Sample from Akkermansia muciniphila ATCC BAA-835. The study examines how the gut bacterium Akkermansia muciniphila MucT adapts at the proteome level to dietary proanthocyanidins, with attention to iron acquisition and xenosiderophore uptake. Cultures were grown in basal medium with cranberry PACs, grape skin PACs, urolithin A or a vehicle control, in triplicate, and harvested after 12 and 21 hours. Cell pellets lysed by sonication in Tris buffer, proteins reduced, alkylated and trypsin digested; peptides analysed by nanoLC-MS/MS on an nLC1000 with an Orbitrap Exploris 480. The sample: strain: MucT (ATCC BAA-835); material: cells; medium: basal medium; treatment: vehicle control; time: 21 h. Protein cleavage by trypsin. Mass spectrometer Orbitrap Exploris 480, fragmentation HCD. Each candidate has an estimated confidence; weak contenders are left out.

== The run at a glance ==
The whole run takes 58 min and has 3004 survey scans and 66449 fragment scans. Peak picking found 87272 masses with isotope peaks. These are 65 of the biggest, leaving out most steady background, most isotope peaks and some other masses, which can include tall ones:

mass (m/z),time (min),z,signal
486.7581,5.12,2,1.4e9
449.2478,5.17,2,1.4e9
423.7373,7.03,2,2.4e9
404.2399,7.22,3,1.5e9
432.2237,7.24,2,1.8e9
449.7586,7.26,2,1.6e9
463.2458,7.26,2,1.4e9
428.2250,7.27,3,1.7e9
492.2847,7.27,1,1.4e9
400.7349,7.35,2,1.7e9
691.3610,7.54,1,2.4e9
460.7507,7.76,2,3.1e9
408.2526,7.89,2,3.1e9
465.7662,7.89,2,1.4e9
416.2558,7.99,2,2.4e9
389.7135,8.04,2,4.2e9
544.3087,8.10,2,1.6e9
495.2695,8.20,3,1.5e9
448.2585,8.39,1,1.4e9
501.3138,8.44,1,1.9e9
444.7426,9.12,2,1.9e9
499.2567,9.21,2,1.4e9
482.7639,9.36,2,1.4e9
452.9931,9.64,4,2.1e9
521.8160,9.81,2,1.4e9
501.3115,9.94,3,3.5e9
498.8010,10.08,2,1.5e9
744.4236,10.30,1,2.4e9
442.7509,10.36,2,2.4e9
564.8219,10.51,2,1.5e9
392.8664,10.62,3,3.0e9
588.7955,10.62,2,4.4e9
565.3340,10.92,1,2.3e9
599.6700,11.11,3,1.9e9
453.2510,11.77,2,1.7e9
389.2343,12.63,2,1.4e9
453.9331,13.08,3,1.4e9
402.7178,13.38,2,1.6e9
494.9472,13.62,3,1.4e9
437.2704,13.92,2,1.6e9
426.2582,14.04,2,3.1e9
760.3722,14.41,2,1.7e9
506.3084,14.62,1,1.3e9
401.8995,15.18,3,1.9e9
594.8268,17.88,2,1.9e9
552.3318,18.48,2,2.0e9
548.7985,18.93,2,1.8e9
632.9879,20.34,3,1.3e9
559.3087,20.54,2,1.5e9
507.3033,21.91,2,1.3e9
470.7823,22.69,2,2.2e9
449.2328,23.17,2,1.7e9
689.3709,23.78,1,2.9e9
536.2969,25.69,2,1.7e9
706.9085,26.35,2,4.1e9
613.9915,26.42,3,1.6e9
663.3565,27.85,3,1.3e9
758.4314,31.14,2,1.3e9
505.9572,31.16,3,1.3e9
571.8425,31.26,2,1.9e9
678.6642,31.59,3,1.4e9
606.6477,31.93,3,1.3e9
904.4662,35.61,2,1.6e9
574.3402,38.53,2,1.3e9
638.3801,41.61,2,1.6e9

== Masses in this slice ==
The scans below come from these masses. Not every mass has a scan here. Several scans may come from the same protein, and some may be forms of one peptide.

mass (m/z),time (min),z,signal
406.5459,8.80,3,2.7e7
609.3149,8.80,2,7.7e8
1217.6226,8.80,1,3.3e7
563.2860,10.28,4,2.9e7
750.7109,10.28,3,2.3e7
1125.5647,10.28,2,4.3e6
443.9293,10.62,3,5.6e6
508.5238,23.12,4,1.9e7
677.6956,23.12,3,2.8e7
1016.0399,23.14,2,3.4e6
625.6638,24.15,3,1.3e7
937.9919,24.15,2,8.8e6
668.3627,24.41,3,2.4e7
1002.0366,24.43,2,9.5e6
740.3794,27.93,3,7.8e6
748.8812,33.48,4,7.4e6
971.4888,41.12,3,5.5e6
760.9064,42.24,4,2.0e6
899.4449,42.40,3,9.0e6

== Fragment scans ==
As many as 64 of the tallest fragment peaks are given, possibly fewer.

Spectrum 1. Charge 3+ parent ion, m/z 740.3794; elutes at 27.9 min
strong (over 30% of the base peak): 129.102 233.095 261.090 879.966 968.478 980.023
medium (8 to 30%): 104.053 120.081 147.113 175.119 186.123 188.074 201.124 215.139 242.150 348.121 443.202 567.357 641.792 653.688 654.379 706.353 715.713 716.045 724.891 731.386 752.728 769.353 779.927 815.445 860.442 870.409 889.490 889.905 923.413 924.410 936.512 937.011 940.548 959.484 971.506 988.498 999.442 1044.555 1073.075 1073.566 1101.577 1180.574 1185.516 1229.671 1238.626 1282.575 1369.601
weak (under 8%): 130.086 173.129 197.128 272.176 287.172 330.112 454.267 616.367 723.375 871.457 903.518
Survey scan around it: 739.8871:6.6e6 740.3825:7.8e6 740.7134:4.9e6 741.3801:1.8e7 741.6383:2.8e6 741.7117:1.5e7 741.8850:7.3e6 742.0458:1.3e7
Rank 1: MESLEASNKKLQEDIDQIK
Estimated confidence: high
Protein: Uncharacterized protein (Amuc_1230, B2URH0)
Peak labels:
y1 147.113
y5 616.367
y6 731.386
y7 860.442
y8 988.498
y9 1101.577
y10 1229.671
y13 2+ 779.927
y14 2+ 815.445
y15 2+ 879.966
y16 2+ 936.512
y17 2+ 980.023
y17 3+ 653.688
y18 2+ 1044.555
b2 261.090
b3 348.121
y1-H2O 129.102
y1-NH3 130.086
y15-NH3 2+ 871.457
y17-NH3 2+ 971.506
b3-H2O 330.112
b4-H2O 443.202
a2 233.095
M immonium 104.053
y16 2+ isotope 937.011
Probably mixed in: TGKPVEKLSPWETGYWSEK (3+, m/z 741.38): b3 287.172, y6 769.353, b9 940.548, y8 999.442, y9 1185.516, y10 1282.575, y11 1369.601

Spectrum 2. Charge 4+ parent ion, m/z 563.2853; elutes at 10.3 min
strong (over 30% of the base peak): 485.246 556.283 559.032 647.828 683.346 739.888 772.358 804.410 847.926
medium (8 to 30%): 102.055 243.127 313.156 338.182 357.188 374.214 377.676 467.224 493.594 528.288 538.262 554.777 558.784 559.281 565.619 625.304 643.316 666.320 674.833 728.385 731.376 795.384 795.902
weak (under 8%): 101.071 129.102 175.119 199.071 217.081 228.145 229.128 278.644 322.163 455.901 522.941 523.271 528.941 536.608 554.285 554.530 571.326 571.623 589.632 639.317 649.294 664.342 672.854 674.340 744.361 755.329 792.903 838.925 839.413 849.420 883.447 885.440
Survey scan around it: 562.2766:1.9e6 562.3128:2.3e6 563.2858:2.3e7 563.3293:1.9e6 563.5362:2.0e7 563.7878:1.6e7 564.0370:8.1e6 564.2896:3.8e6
Rank 1: RAEQASELASRQKEQAEYR
Estimated confidence: high
Protein: Uncharacterized protein (Amuc_1230, B2URH0)
Peak labels:
y1 175.119
y2 338.182
y3 467.224
y4 538.262
y5 666.320
y10 2+ 647.828
y11 2+ 683.346
y11 3+ 455.901
y12 2+ 739.888
y12 3+ 493.594
y13 2+ 804.410
y13 3+ 536.608
y14 2+ 847.926
y14 3+ 565.619
y15 2+ 883.447
b2 228.145
b3 357.188
b4 485.246
b4 2+ 243.127
b5 556.283
b5 2+ 278.644
b6 643.316
b6 2+ 322.163
b7 772.358
b8 885.440
b12 2+ 664.342
b13 2+ 728.385
b14 2+ 792.903
b14 3+ 528.941
b15 3+ 571.623
y5-NH3 649.294
y10-NH3 2+ 639.317
y11-H2O 2+ 674.340
y11-NH3 2+ 674.833
y12-NH3 2+ 731.376
y13-NH3 2+ 795.902
y14-H2O 2+ 838.925
y14-NH3 2+ 839.413
b6-H2O 625.304
b6-H2O 2+ 313.156
b7-NH3 755.329
b7-H2O 2+ 377.676
a5 528.288
a7 744.361
precursor-H2O 4+ 558.784
precursor-NH3 4+ 559.032
internal SE-H2O 199.071
internal SE 217.081
Q immonium 101.071
E immonium 102.055
precursor-NH3 4+ isotope 559.281

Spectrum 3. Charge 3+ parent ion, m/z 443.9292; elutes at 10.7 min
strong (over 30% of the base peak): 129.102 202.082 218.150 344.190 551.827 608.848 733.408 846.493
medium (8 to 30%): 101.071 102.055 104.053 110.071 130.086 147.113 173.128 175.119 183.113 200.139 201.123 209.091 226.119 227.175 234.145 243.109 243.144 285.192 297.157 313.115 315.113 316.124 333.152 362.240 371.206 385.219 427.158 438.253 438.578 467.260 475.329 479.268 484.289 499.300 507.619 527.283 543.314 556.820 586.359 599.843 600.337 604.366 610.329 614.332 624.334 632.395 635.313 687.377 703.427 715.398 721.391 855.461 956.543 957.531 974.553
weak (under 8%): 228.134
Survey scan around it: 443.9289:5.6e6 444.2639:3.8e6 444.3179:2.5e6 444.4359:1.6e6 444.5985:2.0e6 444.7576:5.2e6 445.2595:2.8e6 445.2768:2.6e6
Rank 1: INKQIEELKSK
Estimated confidence: high
Protein: Uncharacterized protein (Amuc_1230, B2URH0)
Peak labels:
y1 147.113
y2 234.145
y3 362.240
y5 604.366
y6 733.408
y7 846.493
y8 974.553
y9 2+ 551.827
y10 2+ 608.848
b2 228.134
b4 484.289
b7 855.461
y1-H2O 129.102
y1-NH3 130.086
y5-H2O 586.359
y6-H2O 715.398
y8-H2O 956.543
y8-NH3 957.531
y8-NH3 2+ 479.268
y9-NH3 2+ 543.314
y10-H2O 2+ 599.843
y10-NH3 2+ 600.337
b4-NH3 467.260
a2 200.139
precursor-NH3 3+ 438.253
internal NK 243.144
internal NKQ 371.206
Q immonium 101.071
E immonium 102.055
Probably mixed in: ERVPQPPPGPEK (3+, m/z 444.24): b3 385.219, y5 527.283, b5 610.329, y6 624.334, y7 721.391

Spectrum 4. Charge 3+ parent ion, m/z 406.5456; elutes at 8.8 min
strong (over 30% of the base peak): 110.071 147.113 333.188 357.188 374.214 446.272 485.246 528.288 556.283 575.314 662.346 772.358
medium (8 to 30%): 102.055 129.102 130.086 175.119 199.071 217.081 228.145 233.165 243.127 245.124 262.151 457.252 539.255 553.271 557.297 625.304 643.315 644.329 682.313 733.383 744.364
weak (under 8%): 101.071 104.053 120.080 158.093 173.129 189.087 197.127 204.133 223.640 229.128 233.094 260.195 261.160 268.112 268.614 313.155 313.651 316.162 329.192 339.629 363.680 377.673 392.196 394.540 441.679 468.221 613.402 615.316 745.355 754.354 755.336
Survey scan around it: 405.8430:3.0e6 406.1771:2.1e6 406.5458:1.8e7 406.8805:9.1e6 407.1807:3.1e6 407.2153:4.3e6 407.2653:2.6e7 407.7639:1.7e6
Against scan 2, this peptide measures about 1032.50 Da lighter. Recurring here: that scan's b2, b3, b4, b4 2+, b5, b6, b7 and y1. Moved by the same mass, divided by the ion's charge: that scan's y12 2+ to 223.640 (y4 2+ here).
Rank 1: RAEQASELASR
Estimated confidence: high
Protein: Uncharacterized protein (Amuc_1230, B2URH0)
Peak labels:
y1 175.119
y2 262.151
y3 333.188
y4 446.272
y4 2+ 223.640
y5 575.314
y6 662.346
y7 733.383
b2 228.145
b3 357.188
b4 485.246
b4 2+ 243.127
b5 556.283
b6 643.315
b7 772.358
y1-NH3 158.093
y2-NH3 245.124
y3-NH3 316.162
b4-NH3 468.221
b5-NH3 539.255
b6-H2O 625.304
b6-H2O 2+ 313.155
b6-NH3 2+ 313.651
b7-H2O 754.354
b7-NH3 755.336
b7-H2O 2+ 377.673
a3 329.192
a4 457.252
a5 528.288
a6 615.316
a7 744.364
internal SE-CO 189.087
internal SE-H2O 199.071
internal SE 217.081
Q immonium 101.071
E immonium 102.055

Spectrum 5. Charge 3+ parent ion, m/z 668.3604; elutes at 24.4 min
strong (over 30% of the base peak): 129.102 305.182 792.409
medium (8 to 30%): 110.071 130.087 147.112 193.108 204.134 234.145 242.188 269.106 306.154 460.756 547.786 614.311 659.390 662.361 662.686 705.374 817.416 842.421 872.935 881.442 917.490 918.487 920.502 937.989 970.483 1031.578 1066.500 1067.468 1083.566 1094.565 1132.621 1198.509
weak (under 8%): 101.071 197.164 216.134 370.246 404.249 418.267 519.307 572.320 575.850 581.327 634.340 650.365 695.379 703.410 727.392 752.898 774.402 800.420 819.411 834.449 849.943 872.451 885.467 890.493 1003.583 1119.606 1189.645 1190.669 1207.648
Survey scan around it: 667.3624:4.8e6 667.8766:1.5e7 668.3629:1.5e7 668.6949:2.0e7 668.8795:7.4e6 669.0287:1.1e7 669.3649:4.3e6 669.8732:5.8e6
Rank 1: KLQEDIDQIKSATEVASK
Estimated confidence: high
Protein: Uncharacterized protein (Amuc_1230, B2URH0)
Peak labels:
y1 147.112
y2 234.145
y3 305.182
y4 404.249
y6 634.340
y7 705.374
y8 792.409
y9 920.502
y9 2+ 460.756
y11 2+ 581.327
y13 2+ 695.379
y14 2+ 752.898
y15 2+ 817.416
y16 2+ 881.442
y17 2+ 937.989
b2 242.188
b3 370.246
b5 614.311
b6 727.392
b7 842.421
b8 970.483
b9 1083.566
b14 2+ 800.420
b15 2+ 849.943
b16 2+ 885.467
y1-H2O 129.102
y1-NH3 130.087
y2-H2O 216.134
y8-H2O 774.402
y11-H2O 2+ 572.320
y16-H2O 2+ 872.451
y16-NH3 2+ 872.935
precursor-H2O 3+ 662.361
precursor-NH3 3+ 662.686
Q immonium 101.071
Probably mixed in: KIPYMTTIAAAR (2+, m/z 668.38): y7 703.410, y8 834.449, y10 1094.565, y11 1207.648

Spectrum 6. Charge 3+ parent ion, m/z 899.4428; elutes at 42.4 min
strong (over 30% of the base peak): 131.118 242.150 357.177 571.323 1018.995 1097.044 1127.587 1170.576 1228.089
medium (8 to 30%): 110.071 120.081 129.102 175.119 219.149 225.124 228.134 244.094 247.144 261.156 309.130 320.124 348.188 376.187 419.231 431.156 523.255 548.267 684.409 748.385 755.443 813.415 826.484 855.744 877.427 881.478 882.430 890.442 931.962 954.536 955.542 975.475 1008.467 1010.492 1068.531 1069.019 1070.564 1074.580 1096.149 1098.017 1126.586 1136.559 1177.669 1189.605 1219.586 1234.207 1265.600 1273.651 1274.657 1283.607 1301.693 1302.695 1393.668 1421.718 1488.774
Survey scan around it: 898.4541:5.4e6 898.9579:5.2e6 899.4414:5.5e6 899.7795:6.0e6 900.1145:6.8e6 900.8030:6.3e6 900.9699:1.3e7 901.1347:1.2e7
Rank 1: LQDFGVSSVQEIQEKMESLEASNK
Estimated confidence: high
Protein: Uncharacterized protein (Amuc_1230, B2URH0)
Peak labels:
y2 261.156
y3 348.188
y5 548.267
y7 748.385
y8 877.427
y9 1008.467
y10 1136.559
y11 1265.600
y12 1393.668
y15 2+ 882.430
y16 2+ 931.962
y17 2+ 975.475
y18 2+ 1018.995
y19 2+ 1068.531
y20 2+ 1097.044
y21 2+ 1170.576
y22 2+ 1228.089
b2 242.150
b3 357.177
y1-H2O 129.102
y18-NH3 2+ 1010.492
y22-NH3 2+ 1219.586
y23-NH3 2+ 1283.607
b2-NH3 225.124
internal VQ 228.134
internal QD 244.094
internal DFG 320.124
F immonium 120.081
Probably mixed in: FVEFFGDGAAALPLADR (2+, m/z 898.45): y1 175.119, b2 247.144, b3 376.187, b4 523.255, y5 571.323, y6 684.409, y7 755.443, y8 826.484, y10 954.536, y12 1126.586, y13 1273.651

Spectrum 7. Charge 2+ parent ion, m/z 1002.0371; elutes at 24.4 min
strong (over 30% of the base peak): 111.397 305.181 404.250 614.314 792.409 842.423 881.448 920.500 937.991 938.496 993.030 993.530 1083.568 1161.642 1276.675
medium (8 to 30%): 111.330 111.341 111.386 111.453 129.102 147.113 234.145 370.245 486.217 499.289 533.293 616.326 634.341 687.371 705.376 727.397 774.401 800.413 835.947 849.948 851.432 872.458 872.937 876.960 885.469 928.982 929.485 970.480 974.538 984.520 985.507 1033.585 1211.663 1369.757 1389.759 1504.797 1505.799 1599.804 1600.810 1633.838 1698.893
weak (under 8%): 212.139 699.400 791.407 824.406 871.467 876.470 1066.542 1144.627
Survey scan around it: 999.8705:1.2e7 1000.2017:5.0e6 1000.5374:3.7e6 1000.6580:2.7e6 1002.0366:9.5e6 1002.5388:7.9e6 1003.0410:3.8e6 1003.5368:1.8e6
The same neutral mass as scan 5, in a different charge state and at about the same time. Recurring here: scan 5's y3, y4, y6, y7, y8, y9, y16 2+ and y17 2+.
Rank 1: KLQEDIDQIKSATEVASK
Estimated confidence: high
Protein: Uncharacterized protein (Amuc_1230, B2URH0)
Peak labels:
y1 147.113
y2 234.145
y3 305.181
y4 404.250
y5 533.293
y6 634.341
y7 705.376
y8 792.409
y9 920.500
y10 1033.585
y11 1161.642
y12 1276.675
y13 1389.759
y14 1504.797
y15 1633.838
y16 2+ 881.448
y17 2+ 937.991
b3 370.245
b4 499.289
b5 614.314
b6 727.397
b7 842.423
b8 970.480
b9 1083.568
b10 1211.663
b14 2+ 800.413
b15 1698.893
b15 2+ 849.948
b16 2+ 885.469
b17 2+ 928.982
y1-H2O 129.102
y6-H2O 616.326
y7-H2O 687.371
y8-H2O 774.401
y11-NH3 1144.627
y16-NH3 2+ 872.937
b7-H2O 824.406
b9-NH3 1066.542
b14-H2O 2+ 791.407
b16-H2O 2+ 876.470
b16-NH3 2+ 876.960
a6 699.400
precursor-H2O 2+ 993.030
precursor-NH3 2+ 993.530
internal LQED 486.217
b17 2+ isotope 929.485
y17 2+ isotope 938.496
y14 isotope 1505.799

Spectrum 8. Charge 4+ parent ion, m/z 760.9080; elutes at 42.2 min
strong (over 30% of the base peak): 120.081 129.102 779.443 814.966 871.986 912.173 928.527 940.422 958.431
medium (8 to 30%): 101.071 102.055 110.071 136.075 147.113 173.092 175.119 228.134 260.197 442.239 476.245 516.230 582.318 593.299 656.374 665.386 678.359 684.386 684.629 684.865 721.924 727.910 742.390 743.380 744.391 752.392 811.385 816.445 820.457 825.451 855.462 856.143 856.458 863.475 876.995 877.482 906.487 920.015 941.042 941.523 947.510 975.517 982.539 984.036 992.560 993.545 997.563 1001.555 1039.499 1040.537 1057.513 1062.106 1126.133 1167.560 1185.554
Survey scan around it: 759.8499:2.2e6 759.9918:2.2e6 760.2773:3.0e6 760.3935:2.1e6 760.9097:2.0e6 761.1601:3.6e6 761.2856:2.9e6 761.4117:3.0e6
Rank 1: EAELKEEEVQLNADLSKINKQIEELK
Estimated confidence: fairly high
Protein: Uncharacterized protein (Amuc_1230, B2URH0)
Peak labels:
y1 147.113
y2 260.197
y8 1001.555
y11 2+ 665.386
y12 2+ 721.924
y13 2+ 779.443
y14 2+ 814.966
y15 2+ 871.986
y16 2+ 928.527
y17 2+ 992.560
y24 3+ 947.510
b8 958.431
b9 1057.513
b10 1185.554
y1-H2O 129.102
y6-NH3 742.390
y11-H2O 2+ 656.374
y15-NH3 2+ 863.475
y16-NH3 2+ 920.015
y17-NH3 2+ 984.036
b7-H2O 811.385
b8-H2O 940.422
b9-H2O 1039.499
b10-H2O 1167.560
a1 102.055
a2 173.092
internal VQ 228.134
internal KEEE 516.230
Q immonium 101.071

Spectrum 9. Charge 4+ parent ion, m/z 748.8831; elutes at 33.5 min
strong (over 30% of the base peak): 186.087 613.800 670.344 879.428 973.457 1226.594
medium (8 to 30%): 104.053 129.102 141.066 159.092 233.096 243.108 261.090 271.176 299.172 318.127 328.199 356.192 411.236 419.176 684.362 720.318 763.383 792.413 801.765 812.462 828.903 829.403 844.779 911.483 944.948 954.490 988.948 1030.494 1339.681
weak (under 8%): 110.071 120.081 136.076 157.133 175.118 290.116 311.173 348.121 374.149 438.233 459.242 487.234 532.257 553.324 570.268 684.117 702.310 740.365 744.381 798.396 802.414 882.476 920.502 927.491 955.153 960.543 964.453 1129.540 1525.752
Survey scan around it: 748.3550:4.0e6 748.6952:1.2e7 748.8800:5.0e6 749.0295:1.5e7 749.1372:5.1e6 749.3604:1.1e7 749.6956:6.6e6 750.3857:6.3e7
Compared with scan 1, this peptide measures about 773.39 Da heavier. Shared peaks include scan 1's b2 and b3. Moved by the same mass, divided by the ion's charge: scan 1's y1 to 920.502 (y9 here), y17 3+ to 911.483 (y25 3+ here).
Rank 1: MESLEASNKKLQEDIDQIKSATEVASK
Estimated confidence: fairly high
Protein: Uncharacterized protein (Amuc_1230, B2URH0)
Peak labels:
y8 792.413
y9 920.502
y22 3+ 801.765
y23 3+ 844.779
y24 3+ 882.476
y25 3+ 911.483
y26 3+ 954.490
b2 261.090
b3 348.121
b20 3+ 763.383
y1-H2O 129.102
a2 233.096
precursor-H2O 4+ 744.381
M immonium 104.053
Probably mixed in: GGALGMTMWLPSDDKMHQLR (3+, m/z 748.69): y1 175.118, b3 186.087, b4 299.172, b5 356.192, b6 487.234, y4 553.324, y5 684.362, y6 812.462, y9 1129.540, y10 1226.594, y11 1339.681, y12 1525.752

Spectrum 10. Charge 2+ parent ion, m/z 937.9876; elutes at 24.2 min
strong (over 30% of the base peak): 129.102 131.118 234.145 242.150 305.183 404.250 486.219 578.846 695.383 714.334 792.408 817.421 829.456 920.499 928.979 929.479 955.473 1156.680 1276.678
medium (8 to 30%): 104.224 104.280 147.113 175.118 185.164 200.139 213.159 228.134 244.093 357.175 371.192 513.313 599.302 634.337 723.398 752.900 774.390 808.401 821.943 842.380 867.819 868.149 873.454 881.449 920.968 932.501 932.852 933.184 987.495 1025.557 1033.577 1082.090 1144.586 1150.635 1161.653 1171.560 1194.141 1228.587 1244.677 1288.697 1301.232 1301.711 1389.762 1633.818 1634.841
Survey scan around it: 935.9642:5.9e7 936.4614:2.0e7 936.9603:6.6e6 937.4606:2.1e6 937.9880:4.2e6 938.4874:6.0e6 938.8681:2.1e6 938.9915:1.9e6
Against scan 5, the neutral mass is about 128.10 Da lighter. Recurring here: that scan's y4, y6, y8, y9, y13 2+, y14 2+, y15 2+ and y16 2+. Shifted by that mass: that scan's b3 to 242.150 (b2 here), b5 to 486.219 (b4 here), b6 to 599.302 (b5 here), b7 to 714.334 (b6 here), b8 to 842.380 (b7 here).
Rank 1: LQEDIDQIKSATEVASK
Estimated confidence: high
Protein: Uncharacterized protein (Amuc_1230, B2URH0)
Peak labels:
y1 147.113
y2 234.145
y3 305.183
y4 404.250
y6 634.337
y8 792.408
y9 920.499
y10 1033.577
y11 1161.653
y12 1276.678
y13 1389.762
y13 2+ 695.383
y14 2+ 752.900
y15 1633.818
y15 2+ 817.421
y16 2+ 881.449
b2 242.150
b3 371.192
b4 486.219
b5 599.302
b6 714.334
b7 842.380
b8 955.473
y1-H2O 129.102
y8-H2O 774.390
y15-H2O 2+ 808.401
precursor-H2O 2+ 928.979
precursor-NH3 2+ 929.479
internal DQ 244.093
internal IDQ 357.175

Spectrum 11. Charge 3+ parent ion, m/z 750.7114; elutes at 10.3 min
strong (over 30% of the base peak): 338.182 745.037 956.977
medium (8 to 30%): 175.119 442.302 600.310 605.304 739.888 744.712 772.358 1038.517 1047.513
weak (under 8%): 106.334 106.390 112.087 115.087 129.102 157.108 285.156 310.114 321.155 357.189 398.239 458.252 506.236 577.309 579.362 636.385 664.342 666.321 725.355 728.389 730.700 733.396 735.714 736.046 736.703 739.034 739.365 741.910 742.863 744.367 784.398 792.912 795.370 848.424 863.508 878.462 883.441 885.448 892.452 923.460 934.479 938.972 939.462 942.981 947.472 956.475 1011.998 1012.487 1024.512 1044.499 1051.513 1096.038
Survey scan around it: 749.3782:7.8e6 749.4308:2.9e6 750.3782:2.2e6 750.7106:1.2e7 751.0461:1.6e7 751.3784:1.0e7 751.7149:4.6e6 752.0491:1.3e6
The same neutral mass as scan 2, in a different charge state and at about the same time. The peaks in common include that scan's b12 2+, b13 2+, b14 2+, y1, y2, y5, y12 2+ and y15 2+.
Rank 1: RAEQASELASRQKEQAEYR
Estimated confidence: high
Protein: Uncharacterized protein (Amuc_1230, B2URH0)
Peak labels:
y1 175.119
y2 338.182
y5 666.321
y6 795.370
y7 923.460
y8 1051.513
y12 2+ 739.888
y15 2+ 883.441
y16 2+ 947.472
y17 2+ 1011.998
y18 2+ 1047.513
b3 357.189
b7 772.358
b8 885.448
b9 956.475
b11 2+ 600.310
b12 2+ 664.342
b13 2+ 728.389
b14 2+ 792.912
b16 2+ 892.452
b17 2+ 956.977
b18 2+ 1038.517
y1-H2O 157.108
y2-NH3 321.155
y16-NH3 2+ 938.972
b9-NH3 939.462
b14-NH3 2+ 784.398
b15-NH3 2+ 848.424
a7 744.367
precursor-H2O 3+ 744.712
precursor-NH3 3+ 745.037
R-NH3 immonium 112.087

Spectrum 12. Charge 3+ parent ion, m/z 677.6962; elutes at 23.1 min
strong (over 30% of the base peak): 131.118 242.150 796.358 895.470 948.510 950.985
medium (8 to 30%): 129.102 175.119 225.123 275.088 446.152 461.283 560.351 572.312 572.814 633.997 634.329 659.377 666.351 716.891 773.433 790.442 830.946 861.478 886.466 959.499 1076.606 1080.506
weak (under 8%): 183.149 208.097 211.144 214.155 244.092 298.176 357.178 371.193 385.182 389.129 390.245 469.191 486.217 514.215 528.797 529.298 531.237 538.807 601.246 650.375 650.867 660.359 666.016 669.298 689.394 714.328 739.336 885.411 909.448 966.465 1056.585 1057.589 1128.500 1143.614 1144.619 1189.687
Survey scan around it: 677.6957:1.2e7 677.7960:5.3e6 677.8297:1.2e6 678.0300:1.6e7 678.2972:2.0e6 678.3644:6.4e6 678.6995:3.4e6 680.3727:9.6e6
Against scan 10, this peptide measures about 156.11 Da heavier. Recurring here: that scan's b2, b3, b4 and b6. Moved by the same mass: that scan's y2 to 390.245 (y3 here), y3 to 461.283 (y4 here), y4 to 560.351 (y5 here), y6 to 790.442 (y7 here), y8 to 948.510 (y9 here).
Rank 1: LQEDIDQIKSATEVASKR
Estimated confidence: high
Protein: Uncharacterized protein (Amuc_1230, B2URH0)
Peak labels:
y1 175.119
y3 390.245
y4 461.283
y5 560.351
y6 689.394
y7 790.442
y8 861.478
y9 948.510
y10 1076.606
y10 2+ 538.807
y11 1189.687
y12 2+ 659.377
y13 2+ 716.891
y14 2+ 773.433
y15 2+ 830.946
y16 2+ 895.470
y17 2+ 959.499
b2 242.150
b3 371.193
b4 486.217
b6 714.328
y12-H2O 2+ 650.375
y12-NH3 2+ 650.867
y16-H2O 2+ 886.466
y17-NH3 2+ 950.985
b2-NH3 225.123
b4-NH3 469.191
a2 214.155
internal DQ 244.092
internal IDQ 357.178

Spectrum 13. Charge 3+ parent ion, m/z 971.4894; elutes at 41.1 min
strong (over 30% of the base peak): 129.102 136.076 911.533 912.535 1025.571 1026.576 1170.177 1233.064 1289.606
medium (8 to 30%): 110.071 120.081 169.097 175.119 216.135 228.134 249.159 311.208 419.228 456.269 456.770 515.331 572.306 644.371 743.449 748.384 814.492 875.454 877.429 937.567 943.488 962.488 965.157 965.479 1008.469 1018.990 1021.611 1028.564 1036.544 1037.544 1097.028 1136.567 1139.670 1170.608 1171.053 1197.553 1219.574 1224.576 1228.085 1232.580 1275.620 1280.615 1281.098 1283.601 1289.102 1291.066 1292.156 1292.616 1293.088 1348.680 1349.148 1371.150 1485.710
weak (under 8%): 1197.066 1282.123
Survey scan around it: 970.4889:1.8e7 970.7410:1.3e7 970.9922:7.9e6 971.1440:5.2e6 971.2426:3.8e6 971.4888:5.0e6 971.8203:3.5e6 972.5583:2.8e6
Rank 1: SKLQDFGVSSVQEIQEKMESLEASNK picked at isotope +1
Estimated confidence: fairly high
Protein: Uncharacterized protein (Amuc_1230, B2URH0)
Peak labels:
y4 419.228
y7 748.384
y8 877.429
y9 1008.469
y10 1136.567
y18 2+ 1018.990
y20 2+ 1097.028
y22 2+ 1228.085
y24 2+ 1348.680
b2 216.135
b5 572.306
b8 875.454
b9 962.488
y1-H2O 129.102
y22-NH3 2+ 1219.574
y23-NH3 2+ 1283.601
b3-H2O 311.208
b17-H2O 2+ 943.488
precursor-H2O 3+ 965.157
precursor-NH3 3+ 965.479
F immonium 120.081

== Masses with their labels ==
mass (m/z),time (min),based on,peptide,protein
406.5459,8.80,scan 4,RAEQASELASR,Uncharacterized protein (B2URH0)
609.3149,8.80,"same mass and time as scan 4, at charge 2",RAEQASELASR,Uncharacterized protein (B2URH0)
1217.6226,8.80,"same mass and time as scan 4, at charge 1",RAEQASELASR,Uncharacterized protein (B2URH0)
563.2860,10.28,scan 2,RAEQASELASRQKEQAEYR,Uncharacterized protein (B2URH0)
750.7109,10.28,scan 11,RAEQASELASRQKEQAEYR,Uncharacterized protein (B2URH0)
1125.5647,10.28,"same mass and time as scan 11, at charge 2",RAEQASELASRQKEQAEYR,Uncharacterized protein (B2URH0)
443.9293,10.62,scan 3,INKQIEELKSK,Uncharacterized protein (B2URH0)
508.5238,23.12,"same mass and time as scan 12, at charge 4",LQEDIDQIKSATEVASKR,Uncharacterized protein (B2URH0)
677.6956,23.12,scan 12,LQEDIDQIKSATEVASKR,Uncharacterized protein (B2URH0)
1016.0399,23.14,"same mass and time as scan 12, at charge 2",LQEDIDQIKSATEVASKR,Uncharacterized protein (B2URH0)
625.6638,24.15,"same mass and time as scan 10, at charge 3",LQEDIDQIKSATEVASK,Uncharacterized protein (B2URH0)
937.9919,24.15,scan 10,LQEDIDQIKSATEVASK,Uncharacterized protein (B2URH0)
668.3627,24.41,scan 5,KLQEDIDQIKSATEVASK,Uncharacterized protein (B2URH0)
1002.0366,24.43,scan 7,KLQEDIDQIKSATEVASK,Uncharacterized protein (B2URH0)
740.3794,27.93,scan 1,MESLEASNKKLQEDIDQIK,Uncharacterized protein (B2URH0)
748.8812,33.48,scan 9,MESLEASNKKLQEDIDQIKSATEVASK,Uncharacterized protein (B2URH0)
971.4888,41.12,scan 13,SKLQDFGVSSVQEIQEKMESLEASNK picked at isotope +1,Uncharacterized protein (B2URH0)
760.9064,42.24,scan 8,EAELKEEEVQLNADLSKINKQIEELK,Uncharacterized protein (B2URH0)
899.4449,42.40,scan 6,LQDFGVSSVQEIQEKMESLEASNK,Uncharacterized protein (B2URH0)

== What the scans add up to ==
- Scans 1, 2, 3, 4, 5, 6, 7, 8, 9, 10, 11, 12 and 13: 11 peptides of Uncharacterized protein (Amuc_1230, B2URH0). These scans cover residues 91-180 of its 271 residues.